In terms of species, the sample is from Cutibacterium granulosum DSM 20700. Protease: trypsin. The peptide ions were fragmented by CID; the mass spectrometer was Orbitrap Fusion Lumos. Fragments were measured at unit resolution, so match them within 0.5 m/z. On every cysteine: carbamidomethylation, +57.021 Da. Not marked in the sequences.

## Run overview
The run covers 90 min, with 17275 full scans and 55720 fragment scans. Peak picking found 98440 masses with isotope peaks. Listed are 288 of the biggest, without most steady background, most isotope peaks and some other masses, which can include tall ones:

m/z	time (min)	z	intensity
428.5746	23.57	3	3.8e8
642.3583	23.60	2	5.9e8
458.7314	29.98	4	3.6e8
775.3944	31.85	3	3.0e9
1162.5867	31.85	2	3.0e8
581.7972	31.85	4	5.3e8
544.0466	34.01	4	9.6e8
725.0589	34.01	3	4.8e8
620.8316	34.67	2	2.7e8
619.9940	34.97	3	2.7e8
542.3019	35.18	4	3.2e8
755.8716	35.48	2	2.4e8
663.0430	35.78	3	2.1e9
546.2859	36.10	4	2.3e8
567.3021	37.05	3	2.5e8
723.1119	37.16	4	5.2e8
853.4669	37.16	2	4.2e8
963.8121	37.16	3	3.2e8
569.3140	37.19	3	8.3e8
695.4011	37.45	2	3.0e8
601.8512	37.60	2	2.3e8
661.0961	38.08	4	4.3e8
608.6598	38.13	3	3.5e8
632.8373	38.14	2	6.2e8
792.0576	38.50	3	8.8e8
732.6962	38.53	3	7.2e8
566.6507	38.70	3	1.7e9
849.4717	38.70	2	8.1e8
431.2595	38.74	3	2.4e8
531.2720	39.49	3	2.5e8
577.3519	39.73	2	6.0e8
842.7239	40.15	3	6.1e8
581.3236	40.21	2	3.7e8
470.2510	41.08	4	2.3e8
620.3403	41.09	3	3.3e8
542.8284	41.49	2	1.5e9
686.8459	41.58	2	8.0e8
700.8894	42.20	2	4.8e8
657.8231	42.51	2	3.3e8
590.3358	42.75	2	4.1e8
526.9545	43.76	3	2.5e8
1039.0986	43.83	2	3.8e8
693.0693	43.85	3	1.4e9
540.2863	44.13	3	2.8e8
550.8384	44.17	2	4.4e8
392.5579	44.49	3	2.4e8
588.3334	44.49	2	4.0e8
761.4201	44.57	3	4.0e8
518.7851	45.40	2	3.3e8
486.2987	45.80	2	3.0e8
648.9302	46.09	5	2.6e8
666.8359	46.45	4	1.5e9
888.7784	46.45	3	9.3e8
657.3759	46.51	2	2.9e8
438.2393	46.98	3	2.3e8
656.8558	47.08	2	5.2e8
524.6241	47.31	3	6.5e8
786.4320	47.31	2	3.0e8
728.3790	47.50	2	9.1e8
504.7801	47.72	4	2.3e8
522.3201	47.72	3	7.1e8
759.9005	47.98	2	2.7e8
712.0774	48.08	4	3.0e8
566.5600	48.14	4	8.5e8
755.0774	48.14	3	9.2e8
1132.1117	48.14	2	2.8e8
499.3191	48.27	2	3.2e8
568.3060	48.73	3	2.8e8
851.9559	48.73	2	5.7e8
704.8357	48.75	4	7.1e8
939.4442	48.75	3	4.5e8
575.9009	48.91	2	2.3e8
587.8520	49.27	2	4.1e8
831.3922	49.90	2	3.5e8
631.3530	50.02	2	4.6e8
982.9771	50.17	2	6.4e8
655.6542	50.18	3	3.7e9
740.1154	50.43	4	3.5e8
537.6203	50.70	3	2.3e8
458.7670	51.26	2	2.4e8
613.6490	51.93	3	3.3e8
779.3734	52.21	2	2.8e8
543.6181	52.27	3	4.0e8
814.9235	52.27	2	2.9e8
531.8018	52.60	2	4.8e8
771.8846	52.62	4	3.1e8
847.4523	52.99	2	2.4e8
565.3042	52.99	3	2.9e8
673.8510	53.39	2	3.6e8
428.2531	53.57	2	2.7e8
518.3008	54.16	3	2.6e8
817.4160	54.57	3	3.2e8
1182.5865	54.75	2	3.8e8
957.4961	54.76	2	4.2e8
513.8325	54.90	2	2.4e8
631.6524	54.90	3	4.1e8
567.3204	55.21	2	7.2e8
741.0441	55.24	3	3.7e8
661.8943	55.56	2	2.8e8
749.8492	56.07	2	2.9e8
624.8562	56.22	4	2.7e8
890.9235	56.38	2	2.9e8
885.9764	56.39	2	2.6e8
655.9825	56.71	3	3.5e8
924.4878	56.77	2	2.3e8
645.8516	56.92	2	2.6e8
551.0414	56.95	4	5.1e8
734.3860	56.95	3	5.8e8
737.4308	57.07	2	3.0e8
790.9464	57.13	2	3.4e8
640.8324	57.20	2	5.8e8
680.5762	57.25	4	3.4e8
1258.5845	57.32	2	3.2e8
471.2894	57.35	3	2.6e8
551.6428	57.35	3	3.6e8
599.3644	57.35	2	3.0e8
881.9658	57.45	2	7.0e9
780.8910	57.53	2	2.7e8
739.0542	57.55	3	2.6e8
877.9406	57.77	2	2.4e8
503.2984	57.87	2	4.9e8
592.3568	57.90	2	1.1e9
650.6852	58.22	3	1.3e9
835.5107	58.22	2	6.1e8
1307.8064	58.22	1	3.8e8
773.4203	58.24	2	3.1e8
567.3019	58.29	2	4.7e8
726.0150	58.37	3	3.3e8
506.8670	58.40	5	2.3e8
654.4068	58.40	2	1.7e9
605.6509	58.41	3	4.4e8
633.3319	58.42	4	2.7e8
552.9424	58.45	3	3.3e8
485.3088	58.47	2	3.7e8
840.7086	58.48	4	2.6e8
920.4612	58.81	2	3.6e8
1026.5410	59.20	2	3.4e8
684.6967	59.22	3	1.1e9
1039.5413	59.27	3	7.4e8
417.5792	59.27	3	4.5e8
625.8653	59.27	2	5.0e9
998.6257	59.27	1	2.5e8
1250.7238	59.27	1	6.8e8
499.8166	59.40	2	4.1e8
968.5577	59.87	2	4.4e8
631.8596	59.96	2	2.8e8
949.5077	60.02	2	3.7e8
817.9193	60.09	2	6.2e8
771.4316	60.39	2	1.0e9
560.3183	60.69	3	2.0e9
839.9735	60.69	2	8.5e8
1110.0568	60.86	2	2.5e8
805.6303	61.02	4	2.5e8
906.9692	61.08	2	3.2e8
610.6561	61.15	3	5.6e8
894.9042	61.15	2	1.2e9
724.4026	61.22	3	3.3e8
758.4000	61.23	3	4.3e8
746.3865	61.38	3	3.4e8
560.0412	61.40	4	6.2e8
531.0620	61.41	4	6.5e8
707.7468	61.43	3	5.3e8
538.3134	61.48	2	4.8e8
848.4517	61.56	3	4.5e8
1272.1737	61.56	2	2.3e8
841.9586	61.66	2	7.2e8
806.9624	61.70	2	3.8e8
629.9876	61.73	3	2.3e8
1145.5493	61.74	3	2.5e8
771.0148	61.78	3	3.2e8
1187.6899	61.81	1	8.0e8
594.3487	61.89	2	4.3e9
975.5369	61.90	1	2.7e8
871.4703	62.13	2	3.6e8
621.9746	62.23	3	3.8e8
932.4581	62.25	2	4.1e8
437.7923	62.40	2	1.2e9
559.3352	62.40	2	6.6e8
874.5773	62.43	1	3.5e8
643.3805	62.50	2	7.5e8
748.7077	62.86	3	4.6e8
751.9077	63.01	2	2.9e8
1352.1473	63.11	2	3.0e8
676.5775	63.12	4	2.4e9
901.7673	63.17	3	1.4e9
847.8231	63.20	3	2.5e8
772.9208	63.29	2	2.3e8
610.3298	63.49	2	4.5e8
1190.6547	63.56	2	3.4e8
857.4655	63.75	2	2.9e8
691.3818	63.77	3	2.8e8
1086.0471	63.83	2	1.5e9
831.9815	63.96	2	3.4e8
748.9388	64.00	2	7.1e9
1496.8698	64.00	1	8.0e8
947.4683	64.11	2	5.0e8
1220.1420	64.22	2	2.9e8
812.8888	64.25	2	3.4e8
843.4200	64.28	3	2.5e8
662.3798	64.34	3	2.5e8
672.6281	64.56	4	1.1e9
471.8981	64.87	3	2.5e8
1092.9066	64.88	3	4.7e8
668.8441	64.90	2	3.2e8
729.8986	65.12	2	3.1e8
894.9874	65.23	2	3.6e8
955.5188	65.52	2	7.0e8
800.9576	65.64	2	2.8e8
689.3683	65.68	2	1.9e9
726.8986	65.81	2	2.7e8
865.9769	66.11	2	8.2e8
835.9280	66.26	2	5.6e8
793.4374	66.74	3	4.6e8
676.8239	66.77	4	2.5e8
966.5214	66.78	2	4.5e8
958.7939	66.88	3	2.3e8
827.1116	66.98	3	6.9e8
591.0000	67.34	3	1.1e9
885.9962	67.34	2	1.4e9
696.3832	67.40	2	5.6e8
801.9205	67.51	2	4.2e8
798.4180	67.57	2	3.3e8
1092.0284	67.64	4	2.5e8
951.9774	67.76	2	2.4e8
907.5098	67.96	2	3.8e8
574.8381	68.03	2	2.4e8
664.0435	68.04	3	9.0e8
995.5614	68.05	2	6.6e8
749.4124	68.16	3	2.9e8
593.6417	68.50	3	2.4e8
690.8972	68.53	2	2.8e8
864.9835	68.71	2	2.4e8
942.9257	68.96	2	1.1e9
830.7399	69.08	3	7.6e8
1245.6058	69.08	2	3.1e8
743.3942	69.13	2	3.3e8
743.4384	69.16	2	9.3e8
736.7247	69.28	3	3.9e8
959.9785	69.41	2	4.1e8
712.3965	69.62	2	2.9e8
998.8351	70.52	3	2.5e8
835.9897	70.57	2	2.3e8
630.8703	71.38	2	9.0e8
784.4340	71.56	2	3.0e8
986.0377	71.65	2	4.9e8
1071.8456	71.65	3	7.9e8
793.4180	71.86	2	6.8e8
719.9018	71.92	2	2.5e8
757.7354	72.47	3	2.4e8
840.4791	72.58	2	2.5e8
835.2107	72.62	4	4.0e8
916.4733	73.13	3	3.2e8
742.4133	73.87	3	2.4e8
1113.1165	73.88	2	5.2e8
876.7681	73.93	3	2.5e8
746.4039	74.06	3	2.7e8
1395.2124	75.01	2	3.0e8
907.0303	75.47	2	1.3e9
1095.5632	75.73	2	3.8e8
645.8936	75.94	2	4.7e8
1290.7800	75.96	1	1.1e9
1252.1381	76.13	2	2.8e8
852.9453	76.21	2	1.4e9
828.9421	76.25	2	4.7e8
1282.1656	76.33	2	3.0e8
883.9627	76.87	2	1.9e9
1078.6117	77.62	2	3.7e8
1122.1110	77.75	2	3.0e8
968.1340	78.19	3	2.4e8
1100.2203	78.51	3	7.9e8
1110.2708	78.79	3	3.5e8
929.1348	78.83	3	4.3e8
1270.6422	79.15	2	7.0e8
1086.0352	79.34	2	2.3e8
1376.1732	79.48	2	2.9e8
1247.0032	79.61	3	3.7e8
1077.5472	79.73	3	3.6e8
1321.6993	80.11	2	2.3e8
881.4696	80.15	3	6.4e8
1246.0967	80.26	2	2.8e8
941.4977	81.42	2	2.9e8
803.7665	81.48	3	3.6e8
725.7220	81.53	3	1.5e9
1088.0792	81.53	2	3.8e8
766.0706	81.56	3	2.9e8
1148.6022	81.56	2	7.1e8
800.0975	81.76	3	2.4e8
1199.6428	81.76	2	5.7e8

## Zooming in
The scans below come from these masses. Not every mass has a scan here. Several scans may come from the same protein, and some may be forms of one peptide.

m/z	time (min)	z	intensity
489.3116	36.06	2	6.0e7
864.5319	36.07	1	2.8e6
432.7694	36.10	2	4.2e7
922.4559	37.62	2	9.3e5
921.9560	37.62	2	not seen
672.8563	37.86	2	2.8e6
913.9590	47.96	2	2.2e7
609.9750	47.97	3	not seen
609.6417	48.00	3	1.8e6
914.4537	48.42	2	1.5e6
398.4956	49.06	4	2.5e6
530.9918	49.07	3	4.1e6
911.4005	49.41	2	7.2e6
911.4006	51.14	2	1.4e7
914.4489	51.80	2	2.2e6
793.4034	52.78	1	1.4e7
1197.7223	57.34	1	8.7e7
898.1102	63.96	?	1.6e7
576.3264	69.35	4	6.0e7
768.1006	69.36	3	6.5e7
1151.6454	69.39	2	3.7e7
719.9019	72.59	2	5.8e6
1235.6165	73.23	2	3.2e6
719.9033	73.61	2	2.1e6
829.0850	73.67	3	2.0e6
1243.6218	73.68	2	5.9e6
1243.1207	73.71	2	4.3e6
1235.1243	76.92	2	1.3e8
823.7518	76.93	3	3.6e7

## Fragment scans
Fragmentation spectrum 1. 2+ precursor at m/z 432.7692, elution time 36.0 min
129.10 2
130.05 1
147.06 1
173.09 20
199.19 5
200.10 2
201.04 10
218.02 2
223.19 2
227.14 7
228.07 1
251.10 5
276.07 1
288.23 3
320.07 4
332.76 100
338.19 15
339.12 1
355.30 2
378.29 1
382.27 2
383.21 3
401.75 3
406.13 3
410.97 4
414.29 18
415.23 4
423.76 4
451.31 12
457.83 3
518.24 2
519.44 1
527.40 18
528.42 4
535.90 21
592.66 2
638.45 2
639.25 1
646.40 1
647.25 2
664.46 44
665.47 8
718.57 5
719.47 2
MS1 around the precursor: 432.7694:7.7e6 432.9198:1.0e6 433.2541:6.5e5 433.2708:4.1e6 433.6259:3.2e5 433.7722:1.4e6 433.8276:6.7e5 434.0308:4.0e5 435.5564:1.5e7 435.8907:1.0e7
Ranking:
1. TVHIPVAK, confident, 99%
Matched peaks: 414.29 [y4], 527.40 [y5], 664.46 [y6], 332.76 [y6^2], 382.27 [y7^2], 201.04 [b2], 338.19 [b3], 451.31 [b4], 718.57 [b7], 320.07 [b3-H2O], 173.09 [a2], 423.76 [p-H2O^2], 415.23 [y4 iso1], 528.42 [y5 iso1], 665.47 [y6 iso1], 719.47 [b7 iso1]

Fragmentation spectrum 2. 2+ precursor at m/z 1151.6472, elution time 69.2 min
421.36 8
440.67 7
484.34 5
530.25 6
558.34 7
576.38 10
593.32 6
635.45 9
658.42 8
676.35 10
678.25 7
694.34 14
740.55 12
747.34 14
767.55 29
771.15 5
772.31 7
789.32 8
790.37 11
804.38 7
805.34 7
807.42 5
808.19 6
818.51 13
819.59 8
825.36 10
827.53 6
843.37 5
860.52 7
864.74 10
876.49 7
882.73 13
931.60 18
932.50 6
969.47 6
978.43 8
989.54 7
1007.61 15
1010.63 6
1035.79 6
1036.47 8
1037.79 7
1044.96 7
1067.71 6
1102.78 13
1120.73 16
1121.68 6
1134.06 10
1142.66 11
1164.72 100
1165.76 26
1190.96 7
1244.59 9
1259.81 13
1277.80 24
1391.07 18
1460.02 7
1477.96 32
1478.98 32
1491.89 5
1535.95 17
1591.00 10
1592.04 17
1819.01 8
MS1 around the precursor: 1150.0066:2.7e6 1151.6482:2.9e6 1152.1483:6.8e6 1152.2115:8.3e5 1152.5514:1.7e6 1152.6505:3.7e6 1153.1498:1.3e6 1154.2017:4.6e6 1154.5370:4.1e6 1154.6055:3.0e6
Ranking:
1. TTSFGAFISLLPGKDGLLHISK, confident, 99%
Matched peaks: 484.34 [y4], 767.55 [y7], 882.73 [y8], 1010.63 [y9], 1067.71 [y10], 1164.72 [y11], 1277.80 [y12], 1391.07 [y13], 1477.96 [y14], 1591.00 [y15], 825.36 [b8], 1535.95 [b15], 1819.01 [b18], 1259.81 [y12-H2O], 1460.02 [y14-H2O], 694.34 [b7-H2O], 807.42 [b8-H2O], 1007.61 [b10-H2O], 1120.73 [b11-H2O], 1142.66 [p-H2O^2], 1165.76 [y11 iso1], 1478.98 [y14 iso1]

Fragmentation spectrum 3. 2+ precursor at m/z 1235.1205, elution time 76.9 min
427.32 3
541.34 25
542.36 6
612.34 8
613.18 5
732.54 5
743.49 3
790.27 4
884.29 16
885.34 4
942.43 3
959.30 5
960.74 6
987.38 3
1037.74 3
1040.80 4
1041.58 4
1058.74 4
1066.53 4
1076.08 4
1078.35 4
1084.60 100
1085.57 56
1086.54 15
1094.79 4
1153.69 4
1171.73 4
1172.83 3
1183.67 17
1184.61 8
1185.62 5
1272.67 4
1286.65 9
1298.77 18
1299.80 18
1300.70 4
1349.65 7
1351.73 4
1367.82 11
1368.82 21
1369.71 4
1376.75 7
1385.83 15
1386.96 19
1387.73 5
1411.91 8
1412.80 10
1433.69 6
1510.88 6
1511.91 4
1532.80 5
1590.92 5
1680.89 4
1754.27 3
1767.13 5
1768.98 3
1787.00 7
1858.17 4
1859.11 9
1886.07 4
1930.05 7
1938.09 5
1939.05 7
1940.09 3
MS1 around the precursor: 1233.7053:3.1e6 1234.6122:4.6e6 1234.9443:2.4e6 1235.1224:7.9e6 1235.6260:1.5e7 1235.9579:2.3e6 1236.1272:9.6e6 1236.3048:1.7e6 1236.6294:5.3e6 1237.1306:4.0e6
Ranking:
1. TTILGVMNEVIDVPDEMAPTAPR, confident, 99%
Matched peaks: 541.34 [y5], 612.34 [y6], 743.49 [y7], 1084.60 [y10], 1183.67 [y11], 1298.77 [y12], 1411.91 [y13], 1510.88 [y14], 1058.74 [b10], 1171.73 [b11], 1286.65 [b12], 1385.83 [b13], 427.32 [y4-NH3], 1066.53 [y10-H2O], 1153.69 [b11-H2O], 1367.82 [b13-H2O], 1368.82 [b13-NH3], 542.36 [y5 iso1], 1085.57 [y10 iso1], 1172.83 [b11 iso1], 1184.61 [y11 iso1], 1299.80 [y12 iso1], 1369.71 [b13-NH3 iso1], 1511.91 [y14 iso1]

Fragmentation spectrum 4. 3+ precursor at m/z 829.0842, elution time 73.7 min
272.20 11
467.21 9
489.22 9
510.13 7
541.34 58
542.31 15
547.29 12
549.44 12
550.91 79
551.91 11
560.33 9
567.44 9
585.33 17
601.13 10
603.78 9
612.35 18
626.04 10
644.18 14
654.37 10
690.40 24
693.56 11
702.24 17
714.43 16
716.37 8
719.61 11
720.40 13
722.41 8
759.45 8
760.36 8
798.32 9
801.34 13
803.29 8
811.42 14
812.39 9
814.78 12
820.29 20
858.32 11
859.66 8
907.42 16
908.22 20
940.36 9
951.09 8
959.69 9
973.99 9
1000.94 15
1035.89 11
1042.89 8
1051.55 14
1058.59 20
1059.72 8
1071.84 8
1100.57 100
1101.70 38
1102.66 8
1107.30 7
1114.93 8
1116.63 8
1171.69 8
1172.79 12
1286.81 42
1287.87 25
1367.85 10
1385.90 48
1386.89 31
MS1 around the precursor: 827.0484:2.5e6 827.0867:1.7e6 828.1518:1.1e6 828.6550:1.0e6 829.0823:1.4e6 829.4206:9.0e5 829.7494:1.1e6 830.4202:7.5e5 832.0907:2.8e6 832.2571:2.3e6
Against scan 3, the neutral mass is about 16.00 Da heavier. Shared peaks include that scan's b10, b11, b12, b13, y5 and y6. Shifted by that mass: scan 3's y7 to 759.45, y10 to 1100.57.
Ranking:
1. TTILGVMNEVIDVPDEM[Oxidation]APTAPR, confident, 99%
Matched peaks: 272.20 [y2], 541.34 [y5], 612.35 [y6], 759.45 [y7], 1100.57 [y10], 550.91 [y10^2], 714.43 [y13^2], 951.09 [y17^2], 1000.94 [y18^2], 585.33 [b6], 716.37 [b7], 1058.59 [b10], 1171.69 [b11], 1286.81 [b12], 644.18 [b12^2], 1385.90 [b13], 693.56 [b13^2], 567.44 [b6-H2O], 542.31 [y5 iso1], 1059.72 [b10 iso1], 1101.70 [y10 iso1], 1287.87 [b12 iso1], 1386.89 [b13 iso1]

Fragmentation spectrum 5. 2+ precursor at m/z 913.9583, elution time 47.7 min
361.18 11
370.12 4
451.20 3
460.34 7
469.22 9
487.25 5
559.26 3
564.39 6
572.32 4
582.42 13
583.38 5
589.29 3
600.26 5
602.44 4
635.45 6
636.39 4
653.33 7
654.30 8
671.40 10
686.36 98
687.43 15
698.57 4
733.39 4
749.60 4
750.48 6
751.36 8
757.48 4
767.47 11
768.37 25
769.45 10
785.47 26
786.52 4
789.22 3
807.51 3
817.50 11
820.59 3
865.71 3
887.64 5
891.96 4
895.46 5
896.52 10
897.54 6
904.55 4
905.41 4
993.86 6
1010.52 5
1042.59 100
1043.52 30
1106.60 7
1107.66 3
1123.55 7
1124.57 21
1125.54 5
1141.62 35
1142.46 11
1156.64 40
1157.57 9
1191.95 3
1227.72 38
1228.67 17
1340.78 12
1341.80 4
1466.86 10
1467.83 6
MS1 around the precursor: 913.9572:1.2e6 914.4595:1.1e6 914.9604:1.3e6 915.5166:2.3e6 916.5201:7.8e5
Ranking:
1. STINAIANPQMPEVGER, confident, 99%
Matched peaks: 361.18 [y3], 460.34 [y4], 589.29 [y5], 686.36 [y6], 817.50 [y7], 1042.59 [y9], 1156.64 [y10], 1227.72 [y11], 1340.78 [y12], 487.25 [b5], 671.40 [b7], 785.47 [b8], 1010.52 [b10], 1141.62 [b11], 1466.86 [b14], 469.22 [b5-H2O], 582.42 [b6-H2O], 654.30 [b7-NH3], 767.47 [b8-H2O], 768.37 [b8-NH3], 1123.55 [b11-H2O], 1124.57 [b11-NH3], 757.48 [a8], 687.43 [y6 iso1], 769.45 [b8-NH3 iso1], 786.52 [b8 iso1], 1043.52 [y9 iso1], 1125.54 [b11-NH3 iso1], 1142.46 [b11 iso1], 1157.57 [y10 iso1], 1228.67 [y11 iso1], 1341.80 [y12 iso1], 1467.83 [b14 iso1]

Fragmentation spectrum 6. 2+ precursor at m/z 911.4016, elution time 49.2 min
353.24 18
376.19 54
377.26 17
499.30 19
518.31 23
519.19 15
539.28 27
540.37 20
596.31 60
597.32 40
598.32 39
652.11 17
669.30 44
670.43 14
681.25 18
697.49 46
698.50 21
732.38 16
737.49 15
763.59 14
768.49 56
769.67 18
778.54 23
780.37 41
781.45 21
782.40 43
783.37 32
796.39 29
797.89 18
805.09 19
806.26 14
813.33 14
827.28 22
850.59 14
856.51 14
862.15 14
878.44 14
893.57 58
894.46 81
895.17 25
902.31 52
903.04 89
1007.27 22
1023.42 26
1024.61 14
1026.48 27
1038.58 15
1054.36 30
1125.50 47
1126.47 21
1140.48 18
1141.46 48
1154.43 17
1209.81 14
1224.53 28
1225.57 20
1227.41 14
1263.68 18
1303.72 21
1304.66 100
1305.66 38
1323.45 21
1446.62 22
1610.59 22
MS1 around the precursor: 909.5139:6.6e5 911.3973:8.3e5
Ranking:
1. GKLSLVVASDDDEDDED, fairly confident, 90%
Matched peaks: 737.49 [y6], 1054.36 [y9], 1125.50 [y10], 1224.53 [y11], 1323.45 [y12], 499.30 [b5], 697.49 [b7], 768.49 [b8], 780.37 [b15^2], 902.31 [p-H2O^2], 698.50 [b7 iso1], 769.67 [b8 iso1], 1126.47 [y10 iso1], 1225.57 [y11 iso1]

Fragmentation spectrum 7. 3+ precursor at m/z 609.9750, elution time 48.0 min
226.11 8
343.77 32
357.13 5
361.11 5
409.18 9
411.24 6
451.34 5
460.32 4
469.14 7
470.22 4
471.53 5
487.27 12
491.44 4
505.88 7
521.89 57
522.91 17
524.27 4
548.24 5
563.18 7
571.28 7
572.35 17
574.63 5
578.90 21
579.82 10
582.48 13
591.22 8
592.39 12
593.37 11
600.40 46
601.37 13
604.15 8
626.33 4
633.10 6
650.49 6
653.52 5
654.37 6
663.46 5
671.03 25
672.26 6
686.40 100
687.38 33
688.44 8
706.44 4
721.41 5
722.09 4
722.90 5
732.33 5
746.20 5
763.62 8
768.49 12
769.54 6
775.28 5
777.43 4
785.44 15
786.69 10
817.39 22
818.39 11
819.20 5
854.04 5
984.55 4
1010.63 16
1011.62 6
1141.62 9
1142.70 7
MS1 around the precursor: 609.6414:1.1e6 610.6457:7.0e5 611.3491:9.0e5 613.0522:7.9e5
Ranking:
1. STINAIANPQMPEVGER selected as M+1, confident, 99%
Matched peaks: 460.32 [y4], 686.40 [y6], 343.77 [y6^2], 817.39 [y7], 409.18 [y7^2], 521.89 [y9^2], 578.90 [y10^2], 671.03 [y12^2], 706.44 [y13^2], 763.62 [y14^2], 487.27 [b5], 600.40 [b6], 785.44 [b8], 1010.63 [b10], 505.88 [b10^2], 1141.62 [b11], 654.37 [b7-NH3], 572.35 [a6 or y5-NH3], 601.37 [b6 iso1], 687.38 [y6 iso1], 818.39 [y7 iso1], 1011.62 [b10 iso1], 1142.70 [b11 iso1]

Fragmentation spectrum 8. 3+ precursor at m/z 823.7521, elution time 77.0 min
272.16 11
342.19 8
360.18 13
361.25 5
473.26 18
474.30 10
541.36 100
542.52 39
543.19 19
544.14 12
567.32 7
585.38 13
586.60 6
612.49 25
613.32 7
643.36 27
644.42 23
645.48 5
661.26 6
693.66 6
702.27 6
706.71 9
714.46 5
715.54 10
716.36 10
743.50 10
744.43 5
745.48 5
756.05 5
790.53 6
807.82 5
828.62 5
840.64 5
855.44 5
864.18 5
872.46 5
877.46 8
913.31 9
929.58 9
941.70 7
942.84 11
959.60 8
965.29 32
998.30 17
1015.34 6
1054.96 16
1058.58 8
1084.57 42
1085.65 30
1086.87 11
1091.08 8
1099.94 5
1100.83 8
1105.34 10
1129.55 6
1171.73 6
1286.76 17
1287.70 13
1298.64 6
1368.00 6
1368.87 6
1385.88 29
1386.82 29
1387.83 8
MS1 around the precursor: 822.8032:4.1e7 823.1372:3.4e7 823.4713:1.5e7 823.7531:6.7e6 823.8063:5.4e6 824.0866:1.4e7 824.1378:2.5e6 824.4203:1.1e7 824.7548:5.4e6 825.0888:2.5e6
The same neutral mass as scan 3, in a different charge state and at about the same time. Recurring here: that scan's b11, b12, b13, y5, y6, y7, y10 and y12.
Ranking:
1. TTILGVMNEVIDVPDEMAPTAPR, confident, 99%
Matched peaks: 272.16 [y2], 541.36 [y5], 612.49 [y6], 743.50 [y7], 872.46 [y8], 1084.57 [y10], 1298.64 [y12], 706.71 [y13^2], 756.05 [y14^2], 877.46 [y16^2], 942.84 [y17^2], 585.38 [b6], 959.60 [b9], 1058.58 [b10], 1171.73 [b11], 1286.76 [b12], 1385.88 [b13], 693.66 [b13^2], 864.18 [b16^2], 929.58 [b17^2], 965.29 [b18^2], 790.53 [b15-H2O^2], 542.52 [y5 iso1], 613.32 [y6 iso1], 744.43 [y7 iso1], 1085.65 [y10 iso1], 1287.70 [b12 iso1], 1386.82 [b13 iso1]

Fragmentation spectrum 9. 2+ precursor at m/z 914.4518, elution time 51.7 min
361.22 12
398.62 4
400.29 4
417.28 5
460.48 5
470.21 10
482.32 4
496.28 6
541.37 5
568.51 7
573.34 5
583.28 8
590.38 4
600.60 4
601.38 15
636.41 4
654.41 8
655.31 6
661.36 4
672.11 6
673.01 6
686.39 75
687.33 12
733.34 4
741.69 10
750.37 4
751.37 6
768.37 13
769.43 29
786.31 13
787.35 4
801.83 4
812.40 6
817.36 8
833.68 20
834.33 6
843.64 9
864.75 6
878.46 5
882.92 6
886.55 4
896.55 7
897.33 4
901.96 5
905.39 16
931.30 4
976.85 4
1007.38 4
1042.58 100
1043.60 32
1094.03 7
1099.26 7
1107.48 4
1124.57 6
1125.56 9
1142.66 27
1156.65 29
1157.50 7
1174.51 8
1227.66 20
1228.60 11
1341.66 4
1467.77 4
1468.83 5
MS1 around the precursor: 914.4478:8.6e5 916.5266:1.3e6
Against scan 5, this peptide measures about 0.99 Da heavier. Recurring here: that scan's y3, y6, y7, y9, y10 and y11.
Ranking:
1. STIN[Deamidated]AIANPQMPEVGER, fairly confident, 90%
Matched peaks: 361.22 [y3], 686.39 [y6], 817.36 [y7], 1042.58 [y9], 1156.65 [y10], 1227.66 [y11], 417.28 [b4], 601.38 [b6], 786.31 [b8], 1142.66 [b11], 1467.77 [b14], 400.29 [b4-NH3], 470.21 [b5-H2O], 583.28 [b6-H2O], 654.41 [b7-H2O], 768.37 [b8-H2O], 769.43 [b8-NH3], 1124.57 [b11-H2O], 1125.56 [b11-NH3], 573.34 [a6], 905.39 [p-H2O^2], 687.33 [y6 iso1], 787.35 [b8 iso1], 1043.60 [y9 iso1], 1157.50 [y10 iso1], 1228.60 [y11 iso1]

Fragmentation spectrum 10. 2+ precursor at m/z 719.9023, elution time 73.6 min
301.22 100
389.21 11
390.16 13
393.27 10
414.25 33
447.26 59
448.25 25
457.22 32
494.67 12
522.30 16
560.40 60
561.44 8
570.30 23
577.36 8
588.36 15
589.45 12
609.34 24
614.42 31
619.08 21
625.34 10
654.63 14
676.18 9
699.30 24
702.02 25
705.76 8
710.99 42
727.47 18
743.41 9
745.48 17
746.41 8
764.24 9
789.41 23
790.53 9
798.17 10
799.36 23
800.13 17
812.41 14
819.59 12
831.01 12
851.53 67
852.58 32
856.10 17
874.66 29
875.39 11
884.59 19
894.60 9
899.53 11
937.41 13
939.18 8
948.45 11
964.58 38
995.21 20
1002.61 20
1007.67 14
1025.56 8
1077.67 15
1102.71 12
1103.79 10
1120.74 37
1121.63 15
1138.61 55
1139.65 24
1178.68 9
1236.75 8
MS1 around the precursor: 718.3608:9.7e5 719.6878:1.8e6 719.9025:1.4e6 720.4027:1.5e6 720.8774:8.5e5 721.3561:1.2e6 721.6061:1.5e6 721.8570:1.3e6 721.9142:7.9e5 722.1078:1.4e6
Relative to scan 2, this peptide measures about 863.49 Da lighter. Shifted by that mass: that scan's y11 to 301.22 (y3 here), y12 to 414.25 (y4 here), y14 to 614.42 (y6 here), y15 to 727.47 (y7 here).
Ranking:
1. TTSFGAFISLLPGK, confident, 99%
Matched peaks: 301.22 [y3], 414.25 [y4], 614.42 [y6], 727.47 [y7], 874.66 [y8], 1002.61 [y10], 1236.75 [y12], 619.08 [y12^2], 1025.56 [b10], 1138.61 [b11], 710.99 [p-H2O^2], 1139.65 [b11 iso1]

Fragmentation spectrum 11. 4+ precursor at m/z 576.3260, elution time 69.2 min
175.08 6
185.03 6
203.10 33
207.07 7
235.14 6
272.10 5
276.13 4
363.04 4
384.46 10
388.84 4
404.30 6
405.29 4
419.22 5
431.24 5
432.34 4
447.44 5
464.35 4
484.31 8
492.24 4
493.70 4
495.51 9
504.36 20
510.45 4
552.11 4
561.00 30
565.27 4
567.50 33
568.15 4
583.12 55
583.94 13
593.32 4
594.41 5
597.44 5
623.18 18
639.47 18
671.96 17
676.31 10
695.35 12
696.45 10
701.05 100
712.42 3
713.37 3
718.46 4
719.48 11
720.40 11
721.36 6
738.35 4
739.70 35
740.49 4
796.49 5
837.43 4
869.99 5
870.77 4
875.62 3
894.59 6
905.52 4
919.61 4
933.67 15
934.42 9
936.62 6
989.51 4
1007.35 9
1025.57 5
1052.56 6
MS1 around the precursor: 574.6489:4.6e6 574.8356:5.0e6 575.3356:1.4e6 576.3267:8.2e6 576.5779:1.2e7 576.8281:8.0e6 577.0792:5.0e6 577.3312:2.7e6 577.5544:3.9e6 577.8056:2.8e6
Ranking:
1. TTSFGAFISLLPGKDGLLHISK, confident, 99%
Matched peaks: 484.31 [y4], 597.44 [y5], 384.46 [y7^2], 583.12 [y11^2], 639.47 [y12^2], 739.70 [y14^2], 933.67 [y18^2], 1007.35 [y19^2], 671.96 [y19^3], 701.05 [y20^3], 203.10 [b2], 565.27 [b6], 712.42 [b7], 1025.57 [b10], 719.48 [b21^3], 272.10 [b3-H2O], 419.22 [b4-H2O], 561.00 [b11-H2O^2], 175.08 [a2]

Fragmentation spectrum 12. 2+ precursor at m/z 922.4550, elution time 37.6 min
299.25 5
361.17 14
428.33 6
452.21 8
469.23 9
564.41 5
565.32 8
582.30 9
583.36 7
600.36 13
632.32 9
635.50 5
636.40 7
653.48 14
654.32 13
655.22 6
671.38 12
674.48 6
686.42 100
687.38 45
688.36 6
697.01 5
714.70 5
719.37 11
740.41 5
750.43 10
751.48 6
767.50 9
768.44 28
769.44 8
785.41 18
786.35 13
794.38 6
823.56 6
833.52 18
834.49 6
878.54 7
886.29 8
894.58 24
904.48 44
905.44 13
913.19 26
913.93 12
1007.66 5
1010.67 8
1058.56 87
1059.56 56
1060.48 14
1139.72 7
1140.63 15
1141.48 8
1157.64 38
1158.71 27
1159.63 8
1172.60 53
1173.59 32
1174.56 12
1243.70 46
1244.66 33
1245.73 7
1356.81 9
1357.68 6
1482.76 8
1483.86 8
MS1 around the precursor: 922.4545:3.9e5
Ranking:
1. STINAIANPQM[Oxidation]PEVGER selected as M+1, confident, 99%
Matched peaks: 361.17 [y3], 686.42 [y6], 833.52 [y7], 1058.56 [y9], 1172.60 [y10], 1243.70 [y11], 1356.81 [y12], 714.70 [y13^2], 878.54 [y16^2], 600.36 [b6], 671.38 [b7], 785.41 [b8], 1010.67 [b10], 1157.64 [b11], 1482.76 [b14], 469.23 [b5-H2O], 582.30 [b6-H2O], 653.48 [b7-H2O], 767.50 [b8-H2O], 768.44 [b8-NH3], 1139.72 [b11-H2O], 1140.63 [b11-NH3], 913.19 [p-H2O^2], 687.38 [y6 iso1], 769.44 [b8-NH3 iso1], 834.49 [y7 iso1], 1059.56 [y9 iso1], 1141.48 [b11-NH3 iso1], 1158.71 [b11 iso1], 1173.59 [y10 iso1], 1244.66 [y11 iso1], 1357.68 [y12 iso1], 1483.86 [b14 iso1]

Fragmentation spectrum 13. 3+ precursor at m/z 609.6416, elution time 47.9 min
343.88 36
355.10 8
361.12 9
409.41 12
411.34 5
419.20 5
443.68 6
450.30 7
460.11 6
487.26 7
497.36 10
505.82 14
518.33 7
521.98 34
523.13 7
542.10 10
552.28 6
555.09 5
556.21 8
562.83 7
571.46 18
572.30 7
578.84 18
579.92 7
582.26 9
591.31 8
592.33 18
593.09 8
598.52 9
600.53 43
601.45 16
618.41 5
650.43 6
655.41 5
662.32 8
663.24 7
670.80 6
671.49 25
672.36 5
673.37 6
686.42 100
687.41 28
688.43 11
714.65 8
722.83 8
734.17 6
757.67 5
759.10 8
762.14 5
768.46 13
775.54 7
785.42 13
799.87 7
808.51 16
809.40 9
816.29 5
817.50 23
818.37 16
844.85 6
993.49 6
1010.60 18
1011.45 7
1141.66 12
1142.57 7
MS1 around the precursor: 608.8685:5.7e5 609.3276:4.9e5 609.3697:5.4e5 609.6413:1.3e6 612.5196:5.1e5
Same neutral mass as scan 5, in a different charge state and at about the same time. Recurring here: that scan's b5, b7, b8, b10, b11, y3, y6 and y7.
Ranking:
1. STINAIANPQMPEVGER, confident, 99%
Matched peaks: 361.12 [y3], 686.42 [y6], 343.88 [y6^2], 817.50 [y7], 409.41 [y7^2], 521.98 [y9^2], 578.84 [y10^2], 487.26 [b5], 600.53 [b6], 671.49 [b7], 785.42 [b8], 1010.60 [b10], 505.82 [b10^2], 1141.66 [b11], 768.46 [b8-NH3], 571.46 [b11^2 or y5-H2O], 601.45 [b6 iso1], 672.36 [b7 iso1], 687.41 [y6 iso1], 818.37 [y7 iso1], 1011.45 [b10 iso1], 1142.57 [b11 iso1]

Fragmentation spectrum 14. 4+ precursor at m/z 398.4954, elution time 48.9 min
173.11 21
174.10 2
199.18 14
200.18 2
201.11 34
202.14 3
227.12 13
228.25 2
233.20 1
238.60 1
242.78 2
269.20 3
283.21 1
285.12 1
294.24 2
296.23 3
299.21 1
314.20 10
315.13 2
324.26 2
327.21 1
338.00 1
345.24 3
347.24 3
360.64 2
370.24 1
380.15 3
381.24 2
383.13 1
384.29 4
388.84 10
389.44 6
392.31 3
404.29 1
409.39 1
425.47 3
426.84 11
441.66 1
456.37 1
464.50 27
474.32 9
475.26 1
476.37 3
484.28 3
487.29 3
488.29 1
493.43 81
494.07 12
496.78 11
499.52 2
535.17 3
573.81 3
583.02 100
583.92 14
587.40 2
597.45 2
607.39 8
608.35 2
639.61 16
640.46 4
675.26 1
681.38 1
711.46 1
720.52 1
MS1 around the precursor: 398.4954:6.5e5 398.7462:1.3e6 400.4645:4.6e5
Compared with scan 11, the neutral mass is about 711.32 Da lighter. The peaks in common include scan 11's y4, y7^2, y11^2 and y12^2. Moved by the same mass: scan 11's b10 to 314.20 (b3 here).
Ranking:
1. ISLLPGKDGLLHISK, confident, 99%
Matched peaks: 347.24 [y3], 484.28 [y4], 242.78 [y4^2], 384.29 [y7^2], 583.02 [y11^2], 639.61 [y12^2], 426.84 [y12^3], 464.50 [y13^3], 493.43 [y14^3], 201.11 [b2], 314.20 [b3], 496.78 [y9-H2O^2], 296.23 [b3-H2O], 173.11 [a2]

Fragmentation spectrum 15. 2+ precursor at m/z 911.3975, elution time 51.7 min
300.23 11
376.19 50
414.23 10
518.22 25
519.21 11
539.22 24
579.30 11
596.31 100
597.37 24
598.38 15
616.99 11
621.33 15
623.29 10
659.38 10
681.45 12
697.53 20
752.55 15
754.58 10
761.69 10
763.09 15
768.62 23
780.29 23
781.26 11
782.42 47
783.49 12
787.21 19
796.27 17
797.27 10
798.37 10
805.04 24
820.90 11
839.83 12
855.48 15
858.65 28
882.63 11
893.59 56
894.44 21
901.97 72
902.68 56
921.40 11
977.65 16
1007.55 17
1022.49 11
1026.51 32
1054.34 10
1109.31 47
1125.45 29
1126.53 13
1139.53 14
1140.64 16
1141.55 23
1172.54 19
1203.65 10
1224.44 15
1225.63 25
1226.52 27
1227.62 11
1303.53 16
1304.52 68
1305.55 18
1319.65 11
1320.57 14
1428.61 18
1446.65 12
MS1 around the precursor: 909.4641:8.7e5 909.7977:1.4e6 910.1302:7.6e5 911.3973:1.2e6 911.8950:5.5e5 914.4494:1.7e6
The same precursor as scan 6, but 2 min later. Shared peaks include scan 6's b7, b8, y9, y10 and y11.
Ranking:
1. GKLSLVVASDDDEDDED, fairly confident, 90%
Matched peaks: 1054.34 [y9], 1125.45 [y10], 1224.44 [y11], 697.53 [b7], 768.62 [b8], 855.48 [b9], 901.97 [p-H2O^2], 1126.53 [y10 iso1]

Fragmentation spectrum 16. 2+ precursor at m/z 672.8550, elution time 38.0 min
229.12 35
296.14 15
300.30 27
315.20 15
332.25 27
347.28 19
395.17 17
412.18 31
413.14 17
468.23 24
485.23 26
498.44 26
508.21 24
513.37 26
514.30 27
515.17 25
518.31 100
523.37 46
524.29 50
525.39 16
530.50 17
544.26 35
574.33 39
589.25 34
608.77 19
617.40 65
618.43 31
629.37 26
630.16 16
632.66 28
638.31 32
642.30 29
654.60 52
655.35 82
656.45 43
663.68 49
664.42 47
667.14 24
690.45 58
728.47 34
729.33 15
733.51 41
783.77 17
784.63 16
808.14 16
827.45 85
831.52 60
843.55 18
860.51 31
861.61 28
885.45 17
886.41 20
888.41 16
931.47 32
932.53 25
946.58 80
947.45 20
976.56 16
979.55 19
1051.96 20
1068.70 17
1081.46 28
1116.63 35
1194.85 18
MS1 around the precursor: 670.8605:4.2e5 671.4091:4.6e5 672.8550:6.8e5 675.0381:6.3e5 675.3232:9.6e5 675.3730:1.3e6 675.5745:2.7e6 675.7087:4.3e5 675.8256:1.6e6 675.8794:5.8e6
Ranking:
1. VEAVDDVVSVGQK, confident, 99%
Matched peaks: 332.25 [y3], 518.31 [y5], 617.40 [y6], 831.52 [y8], 946.58 [y9], 523.37 [y10^2], 1116.63 [y11], 229.12 [b2], 514.30 [b5], 629.37 [b6], 728.47 [b7], 827.45 [b8], 315.20 [y3-NH3], 300.30 [b3 or y6-H2O^2], 663.68 [p-H2O^2], 618.43 [y6 iso1], 729.33 [b7 iso1], 947.45 [y9 iso1]

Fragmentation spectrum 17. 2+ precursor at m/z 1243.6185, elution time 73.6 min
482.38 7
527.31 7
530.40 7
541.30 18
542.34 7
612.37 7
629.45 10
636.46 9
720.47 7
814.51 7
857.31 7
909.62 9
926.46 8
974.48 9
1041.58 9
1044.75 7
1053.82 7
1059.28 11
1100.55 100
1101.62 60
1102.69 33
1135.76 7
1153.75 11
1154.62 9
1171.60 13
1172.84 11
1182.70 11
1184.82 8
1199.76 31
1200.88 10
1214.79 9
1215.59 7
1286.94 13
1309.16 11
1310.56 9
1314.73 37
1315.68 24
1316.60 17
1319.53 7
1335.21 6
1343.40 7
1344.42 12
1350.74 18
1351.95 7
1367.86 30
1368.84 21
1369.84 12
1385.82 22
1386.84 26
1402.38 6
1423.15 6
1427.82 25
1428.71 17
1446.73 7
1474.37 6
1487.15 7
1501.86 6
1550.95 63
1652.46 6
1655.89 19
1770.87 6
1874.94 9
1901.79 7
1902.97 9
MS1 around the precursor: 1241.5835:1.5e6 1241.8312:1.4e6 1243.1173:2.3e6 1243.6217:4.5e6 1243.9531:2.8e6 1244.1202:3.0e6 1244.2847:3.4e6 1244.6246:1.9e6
Against scan 4, this peptide measures about 0.99 Da heavier. The peaks in common include that scan's y5, y6 and y10.
Ranking:
1. TTILGVMN[Deamidated]EVIDVPDEM[Oxidation]APTAPR, fairly confident, 85%
2. other, doubtful, 15%
Matched peaks: 541.30 [y5], 612.37 [y6], 1100.55 [y10], 1199.76 [y11], 1314.73 [y12], 1427.82 [y13], 1655.89 [y15], 1770.87 [y16], 1901.79 [y17], 1386.84 [b13], 1874.94 [b17], 1182.70 [y11-NH3], 814.51 [b8-NH3], 1041.58 [b10-H2O], 542.34 [y5 iso1], 1101.62 [y10 iso1], 1200.88 [y11 iso1], 1315.68 [y12 iso1], 1428.71 [y13 iso1], 1902.97 [y17 iso1]

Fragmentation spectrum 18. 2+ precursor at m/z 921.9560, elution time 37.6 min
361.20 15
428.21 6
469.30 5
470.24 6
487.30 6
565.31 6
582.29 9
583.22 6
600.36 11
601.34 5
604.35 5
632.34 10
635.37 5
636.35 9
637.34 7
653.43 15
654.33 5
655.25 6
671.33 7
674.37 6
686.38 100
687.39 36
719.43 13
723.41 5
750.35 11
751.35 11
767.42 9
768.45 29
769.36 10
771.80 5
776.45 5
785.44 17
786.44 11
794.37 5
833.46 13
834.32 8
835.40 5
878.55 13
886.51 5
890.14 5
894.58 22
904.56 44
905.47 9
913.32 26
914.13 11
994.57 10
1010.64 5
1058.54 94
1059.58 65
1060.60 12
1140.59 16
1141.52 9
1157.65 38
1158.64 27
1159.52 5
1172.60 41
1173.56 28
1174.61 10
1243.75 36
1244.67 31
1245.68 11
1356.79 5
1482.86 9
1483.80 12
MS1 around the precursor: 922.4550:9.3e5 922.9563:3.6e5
Against scan 13, this peptide measures about 15.99 Da heavier. Shared peaks include that scan's b5, b6, b7, b8, b10, y3 and y6. Shifted by that mass: scan 13's b11 to 1157.65, y7 to 833.46.
Ranking:
1. STINAIANPQM[Oxidation]PEVGER, confident, 99%
Matched peaks: 361.20 [y3], 686.38 [y6], 833.46 [y7], 1058.54 [y9], 1172.60 [y10], 1243.75 [y11], 1356.79 [y12], 878.55 [y16^2], 487.30 [b5], 600.36 [b6], 671.33 [b7], 785.44 [b8], 1010.64 [b10], 1157.65 [b11], 1482.86 [b14], 469.30 [b5-H2O], 470.24 [b5-NH3], 582.29 [b6-H2O], 653.43 [b7-H2O], 767.42 [b8-H2O], 768.45 [b8-NH3], 1140.59 [b11-NH3], 913.32 [p-H2O^2], 601.34 [b6 iso1], 687.39 [y6 iso1], 769.36 [b8-NH3 iso1], 786.44 [b8 iso1], 834.32 [y7 iso1], 1059.58 [y9 iso1], 1141.52 [b11-NH3 iso1], 1158.64 [b11 iso1], 1173.56 [y10 iso1], 1244.67 [y11 iso1]

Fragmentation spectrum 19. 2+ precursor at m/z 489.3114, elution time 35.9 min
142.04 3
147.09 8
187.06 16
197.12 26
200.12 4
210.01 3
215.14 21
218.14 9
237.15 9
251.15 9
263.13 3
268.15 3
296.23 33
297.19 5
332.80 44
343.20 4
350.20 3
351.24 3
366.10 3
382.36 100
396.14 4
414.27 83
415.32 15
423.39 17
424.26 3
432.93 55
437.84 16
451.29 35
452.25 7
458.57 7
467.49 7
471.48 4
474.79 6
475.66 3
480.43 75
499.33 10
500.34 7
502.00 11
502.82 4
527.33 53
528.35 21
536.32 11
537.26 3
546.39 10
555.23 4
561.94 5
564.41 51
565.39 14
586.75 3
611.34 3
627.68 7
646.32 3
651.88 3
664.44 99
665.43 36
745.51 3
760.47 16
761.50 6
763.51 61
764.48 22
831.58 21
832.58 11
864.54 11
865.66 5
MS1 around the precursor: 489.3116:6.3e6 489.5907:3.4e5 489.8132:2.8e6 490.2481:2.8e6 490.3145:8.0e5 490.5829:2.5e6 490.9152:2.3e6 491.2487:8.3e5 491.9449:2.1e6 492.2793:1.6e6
Compared with scan 1, the neutral mass is about 113.08 Da heavier. Recurring here: scan 1's y4, y5, y6, y6^2 and y7^2. Moved by the same mass: scan 1's b3 to 451.29 (b4 here), b4 to 564.41 (b5 here), b7 to 831.58 (b8 here).
Ranking:
1. ITVHIPVAK, confident, 99%
Matched peaks: 147.09 [y1], 218.14 [y2], 414.27 [y4], 527.33 [y5], 664.44 [y6], 332.80 [y6^2], 763.51 [y7], 382.36 [y7^2], 864.54 [y8], 432.93 [y8^2], 215.14 [b2], 451.29 [b4], 564.41 [b5], 760.47 [b7], 831.58 [b8], 200.12 [y2-H2O], 745.51 [y7-H2O], 197.12 [b2-H2O], 296.23 [b3-H2O], 546.39 [b5-H2O], 187.06 [a2], 480.43 [p-H2O^2], 415.32 [y4 iso1], 452.25 [b4 iso1], 528.35 [y5 iso1], 565.39 [b5 iso1], 665.43 [y6 iso1], 761.50 [b7 iso1], 764.48 [y7 iso1], 832.58 [b8 iso1], 865.66 [y8 iso1]

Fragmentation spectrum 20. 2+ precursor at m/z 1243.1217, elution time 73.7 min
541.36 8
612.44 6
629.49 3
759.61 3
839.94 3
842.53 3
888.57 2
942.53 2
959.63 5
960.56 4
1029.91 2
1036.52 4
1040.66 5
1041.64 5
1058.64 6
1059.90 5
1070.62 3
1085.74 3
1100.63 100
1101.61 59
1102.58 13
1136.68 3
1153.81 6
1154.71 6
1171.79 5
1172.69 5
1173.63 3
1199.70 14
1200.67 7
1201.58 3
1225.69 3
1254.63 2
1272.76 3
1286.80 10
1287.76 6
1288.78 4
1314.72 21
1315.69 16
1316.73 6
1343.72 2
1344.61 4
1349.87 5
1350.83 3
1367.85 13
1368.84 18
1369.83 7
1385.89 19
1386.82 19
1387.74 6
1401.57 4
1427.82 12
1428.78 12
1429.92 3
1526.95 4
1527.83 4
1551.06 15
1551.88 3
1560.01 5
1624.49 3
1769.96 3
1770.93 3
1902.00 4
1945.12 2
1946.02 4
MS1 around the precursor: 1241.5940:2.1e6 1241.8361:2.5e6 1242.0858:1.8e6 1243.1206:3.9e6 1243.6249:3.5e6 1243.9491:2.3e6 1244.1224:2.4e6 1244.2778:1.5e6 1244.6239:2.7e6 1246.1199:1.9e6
Same neutral mass as scan 4, in a different charge state and at about the same time. Recurring here: that scan's b10, b11, b12, b13, y5, y6, y7 and y10.
Ranking:
1. TTILGVMNEVIDVPDEM[Oxidation]APTAPR, confident, 99%
Matched peaks: 541.36 [y5], 612.44 [y6], 759.61 [y7], 888.57 [y8], 1100.63 [y10], 1199.70 [y11], 1314.72 [y12], 1427.82 [y13], 1526.95 [y14], 1769.96 [y16], 1085.74 [y20^2], 959.63 [b9], 1058.64 [b10], 1171.79 [b11], 1286.80 [b12], 1385.89 [b13], 1945.12 [b18], 942.53 [b9-NH3], 1040.66 [b10-H2O], 1041.64 [b10-NH3], 1153.81 [b11-H2O], 1154.71 [b11-NH3], 1367.85 [b13-H2O], 1368.84 [b13-NH3], 960.56 [b9 iso1], 1101.61 [y10 iso1], 1200.67 [y11 iso1], 1287.76 [b12 iso1], 1315.69 [y12 iso1], 1369.83 [b13-NH3 iso1], 1386.82 [b13 iso1], 1428.78 [y13 iso1], 1527.83 [y14 iso1], 1770.93 [y16 iso1]

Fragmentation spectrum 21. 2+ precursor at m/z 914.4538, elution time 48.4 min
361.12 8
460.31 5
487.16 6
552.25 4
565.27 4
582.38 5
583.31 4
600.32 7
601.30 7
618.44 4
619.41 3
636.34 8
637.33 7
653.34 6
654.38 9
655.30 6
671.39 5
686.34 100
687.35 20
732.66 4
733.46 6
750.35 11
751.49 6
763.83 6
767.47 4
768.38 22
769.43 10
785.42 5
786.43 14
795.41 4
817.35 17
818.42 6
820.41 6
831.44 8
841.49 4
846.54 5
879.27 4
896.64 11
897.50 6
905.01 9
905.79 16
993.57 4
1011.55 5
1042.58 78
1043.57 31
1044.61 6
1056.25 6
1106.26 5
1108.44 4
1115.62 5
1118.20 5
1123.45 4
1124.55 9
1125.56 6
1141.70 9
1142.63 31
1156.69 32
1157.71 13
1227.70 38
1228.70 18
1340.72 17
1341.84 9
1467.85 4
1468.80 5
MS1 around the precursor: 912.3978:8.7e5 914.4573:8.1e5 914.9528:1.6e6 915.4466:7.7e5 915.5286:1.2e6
The same precursor as scan 9, but 3 min earlier. A modification may sit on another residue here, which would move the fragments between the two sites. The peaks in common include scan 9's b8, b11, b14, y3, y6, y7 and y9.
Ranking:
1. STINAIAN[Deamidated]PQMPEVGER, fairly confident, 90%
2. STINAIANPQ[Deamidated]MPEVGER, doubtful, 5%
These differ only in where the modification sits.
Matched peaks (top candidate): 361.12 [y3], 460.31 [y4], 686.34 [y6], 817.35 [y7], 1042.58 [y9], 487.16 [b5], 600.32 [b6], 786.43 [b8], 1011.55 [b10], 1142.63 [b11], 1467.85 [b14], 582.38 [b6-H2O], 653.34 [b7-H2O], 654.38 [b7-NH3], 768.38 [b8-H2O], 993.57 [b10-H2O], 1124.55 [b11-H2O], 1340.72 [a13], 905.79 [p-H2O^2], 687.35 [y6 iso1], 818.42 [y7 iso1], 1043.57 [y9 iso1]

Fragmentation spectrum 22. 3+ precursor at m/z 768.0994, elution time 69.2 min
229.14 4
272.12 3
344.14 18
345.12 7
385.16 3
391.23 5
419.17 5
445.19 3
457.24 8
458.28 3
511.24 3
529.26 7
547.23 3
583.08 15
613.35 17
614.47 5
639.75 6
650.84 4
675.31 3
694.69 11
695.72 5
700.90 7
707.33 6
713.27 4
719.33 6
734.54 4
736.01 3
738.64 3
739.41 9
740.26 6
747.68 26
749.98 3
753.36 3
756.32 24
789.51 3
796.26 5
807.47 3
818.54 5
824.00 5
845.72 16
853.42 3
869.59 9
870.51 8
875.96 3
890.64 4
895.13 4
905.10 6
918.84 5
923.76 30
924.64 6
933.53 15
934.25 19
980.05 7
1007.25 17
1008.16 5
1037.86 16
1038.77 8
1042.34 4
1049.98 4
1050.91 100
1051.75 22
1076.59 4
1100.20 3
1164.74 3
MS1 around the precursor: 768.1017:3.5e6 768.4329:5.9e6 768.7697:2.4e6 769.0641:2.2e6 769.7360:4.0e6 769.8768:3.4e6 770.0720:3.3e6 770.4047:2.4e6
Same neutral mass as scan 11, at another charge and at about the same time. Shared peaks include that scan's y11^2, y14^2, y18^2 and y19^2.
Ranking:
1. TTSFGAFISLLPGKDGLLHISK, confident, 99%
Matched peaks: 1164.74 [y11], 583.08 [y11^2], 739.41 [y14^2], 869.59 [y16^2], 905.10 [y17^2], 933.53 [y18^2], 1007.25 [y19^2], 1050.91 [y20^2], 853.42 [b17^2], 272.12 [b3-H2O], 419.17 [b4-H2O], 547.23 [b6-H2O], 807.47 [b8-H2O]

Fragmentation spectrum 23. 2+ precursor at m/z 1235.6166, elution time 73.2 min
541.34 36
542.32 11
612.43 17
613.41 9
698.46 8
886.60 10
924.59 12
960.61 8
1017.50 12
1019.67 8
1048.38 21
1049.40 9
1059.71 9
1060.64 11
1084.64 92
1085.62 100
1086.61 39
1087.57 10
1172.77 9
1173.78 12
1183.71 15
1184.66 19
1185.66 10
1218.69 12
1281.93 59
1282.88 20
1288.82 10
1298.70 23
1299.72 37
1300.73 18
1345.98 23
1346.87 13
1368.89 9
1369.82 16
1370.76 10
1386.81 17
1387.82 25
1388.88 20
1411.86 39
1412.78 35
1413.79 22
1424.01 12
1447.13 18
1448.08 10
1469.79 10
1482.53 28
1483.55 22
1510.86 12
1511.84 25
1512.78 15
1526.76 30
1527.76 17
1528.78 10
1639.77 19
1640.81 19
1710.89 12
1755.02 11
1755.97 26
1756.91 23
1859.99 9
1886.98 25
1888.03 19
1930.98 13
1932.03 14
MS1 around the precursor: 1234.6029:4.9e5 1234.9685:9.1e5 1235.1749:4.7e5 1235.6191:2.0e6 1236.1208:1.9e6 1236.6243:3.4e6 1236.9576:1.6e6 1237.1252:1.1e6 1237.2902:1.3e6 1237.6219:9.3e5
Relative to scan 8, this peptide measures about 0.98 Da heavier. The peaks in common include scan 8's y5, y6, y10 and y12.
Ranking:
1. TTILGVMN[Deamidated]EVIDVPDEMAPTAPR, fairly confident, 95%
Matched peaks: 541.34 [y5], 612.43 [y6], 1084.64 [y10], 1183.71 [y11], 1298.70 [y12], 1411.86 [y13], 1510.86 [y14], 1639.77 [y15], 1755.02 [y16], 960.61 [b9], 1059.71 [b10], 1172.77 [b11], 1386.81 [b13], 698.46 [b7-H2O], 1368.89 [b13-H2O], 1369.82 [b13-NH3], 1710.89 [b16-NH3], 542.32 [y5 iso1], 613.41 [y6 iso1], 1370.76 [b13-NH3 iso1], 1412.78 [y13 iso1], 1640.81 [y15 iso1]

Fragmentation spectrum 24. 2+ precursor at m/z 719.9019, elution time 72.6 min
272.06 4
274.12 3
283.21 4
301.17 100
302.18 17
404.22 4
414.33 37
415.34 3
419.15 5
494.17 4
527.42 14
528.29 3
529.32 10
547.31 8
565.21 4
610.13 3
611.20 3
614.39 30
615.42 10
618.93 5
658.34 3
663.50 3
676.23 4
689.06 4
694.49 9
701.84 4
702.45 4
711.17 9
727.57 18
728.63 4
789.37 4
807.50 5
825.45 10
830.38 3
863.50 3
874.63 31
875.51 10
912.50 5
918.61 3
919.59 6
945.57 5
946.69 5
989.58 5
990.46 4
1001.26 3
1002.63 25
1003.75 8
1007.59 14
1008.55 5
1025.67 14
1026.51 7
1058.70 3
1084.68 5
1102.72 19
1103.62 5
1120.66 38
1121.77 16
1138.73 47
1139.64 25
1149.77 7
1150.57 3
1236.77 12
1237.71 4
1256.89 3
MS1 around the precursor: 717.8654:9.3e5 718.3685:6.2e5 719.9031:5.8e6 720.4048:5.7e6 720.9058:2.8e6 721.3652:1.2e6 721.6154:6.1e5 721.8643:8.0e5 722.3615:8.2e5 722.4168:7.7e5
Same precursor as scan 10. Shared peaks include that scan's y3, y4, y6, y7, y8, y10, y12 and y12^2.
Ranking:
1. TTSFGAFISLLPGK, confident, 99%
Matched peaks: 301.17 [y3], 414.33 [y4], 527.42 [y5], 614.39 [y6], 727.57 [y7], 874.63 [y8], 945.57 [y9], 1002.63 [y10], 1149.77 [y11], 1236.77 [y12], 618.93 [y12^2], 494.17 [b5], 565.21 [b6], 825.45 [b8], 912.50 [b9], 1025.67 [b10], 1138.73 [b11], 283.21 [y3-H2O], 547.31 [b6-H2O], 694.49 [b7-H2O], 807.50 [b8-H2O], 1007.59 [b10-H2O], 1120.66 [b11-H2O], 711.17 [p-H2O^2], 415.34 [y4 iso1], 528.29 [y5 iso1], 615.42 [y6 iso1], 728.63 [y7 iso1], 875.51 [y8 iso1], 1003.75 [y10 iso1], 1008.55 [b10-H2O iso1], 1026.51 [b10 iso1], 1121.77 [b11-H2O iso1], 1139.64 [b11 iso1], 1150.57 [y11 iso1], 1237.71 [y12 iso1]

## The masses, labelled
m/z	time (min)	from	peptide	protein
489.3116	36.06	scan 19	ITVHIPVAK	pnp
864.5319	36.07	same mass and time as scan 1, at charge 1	TVHIPVAK	pnp
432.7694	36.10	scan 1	TVHIPVAK	pnp
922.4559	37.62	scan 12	STINAIANPQM[Oxidation]PEVGER selected as M+1	pnp
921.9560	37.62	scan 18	STINAIANPQM[Oxidation]PEVGER	pnp
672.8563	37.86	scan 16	VEAVDDVVSVGQK	pnp
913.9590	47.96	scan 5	STINAIANPQMPEVGER	pnp
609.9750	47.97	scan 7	STINAIANPQMPEVGER selected as M+1	pnp
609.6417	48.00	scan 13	STINAIANPQMPEVGER	pnp
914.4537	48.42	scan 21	STINAIAN[Deamidated]PQMPEVGER (site uncertain)	pnp
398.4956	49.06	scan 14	ISLLPGKDGLLHISK	pnp
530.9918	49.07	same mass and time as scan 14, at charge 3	ISLLPGKDGLLHISK	pnp
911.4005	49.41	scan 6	GKLSLVVASDDDEDDED	pnp
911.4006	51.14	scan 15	GKLSLVVASDDDEDDED	pnp
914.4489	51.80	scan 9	STIN[Deamidated]AIANPQMPEVGER	pnp
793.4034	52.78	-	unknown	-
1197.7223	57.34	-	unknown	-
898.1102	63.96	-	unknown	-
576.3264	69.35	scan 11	TTSFGAFISLLPGKDGLLHISK	pnp
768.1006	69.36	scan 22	TTSFGAFISLLPGKDGLLHISK	pnp
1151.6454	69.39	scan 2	TTSFGAFISLLPGKDGLLHISK	pnp
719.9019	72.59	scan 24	TTSFGAFISLLPGK	pnp
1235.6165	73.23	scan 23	TTILGVMN[Deamidated]EVIDVPDEMAPTAPR	pnp
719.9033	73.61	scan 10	TTSFGAFISLLPGK	pnp
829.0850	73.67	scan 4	TTILGVMNEVIDVPDEM[Oxidation]APTAPR	pnp
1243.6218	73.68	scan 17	TTILGVMN[Deamidated]EVIDVPDEM[Oxidation]APTAPR	pnp
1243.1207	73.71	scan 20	TTILGVMNEVIDVPDEM[Oxidation]APTAPR	pnp
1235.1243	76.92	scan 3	TTILGVMNEVIDVPDEMAPTAPR	pnp
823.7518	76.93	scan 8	TTILGVMNEVIDVPDEMAPTAPR	pnp

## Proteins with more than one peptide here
- Scans 1, 2, 3, 4, 5, 6, 7, 8, 9, 10, 11, 12, 13, 14, 15, 16, 17, 18, 19, 20, 21, 22, 23 and 24: 9 peptides of Polyribonucleotide nucleotidyltransferase (pnp, U1F923). These scans cover residues 561-583, 585-593, 639-655, 663-684, 694-706 and 718-734 of its 734 residues.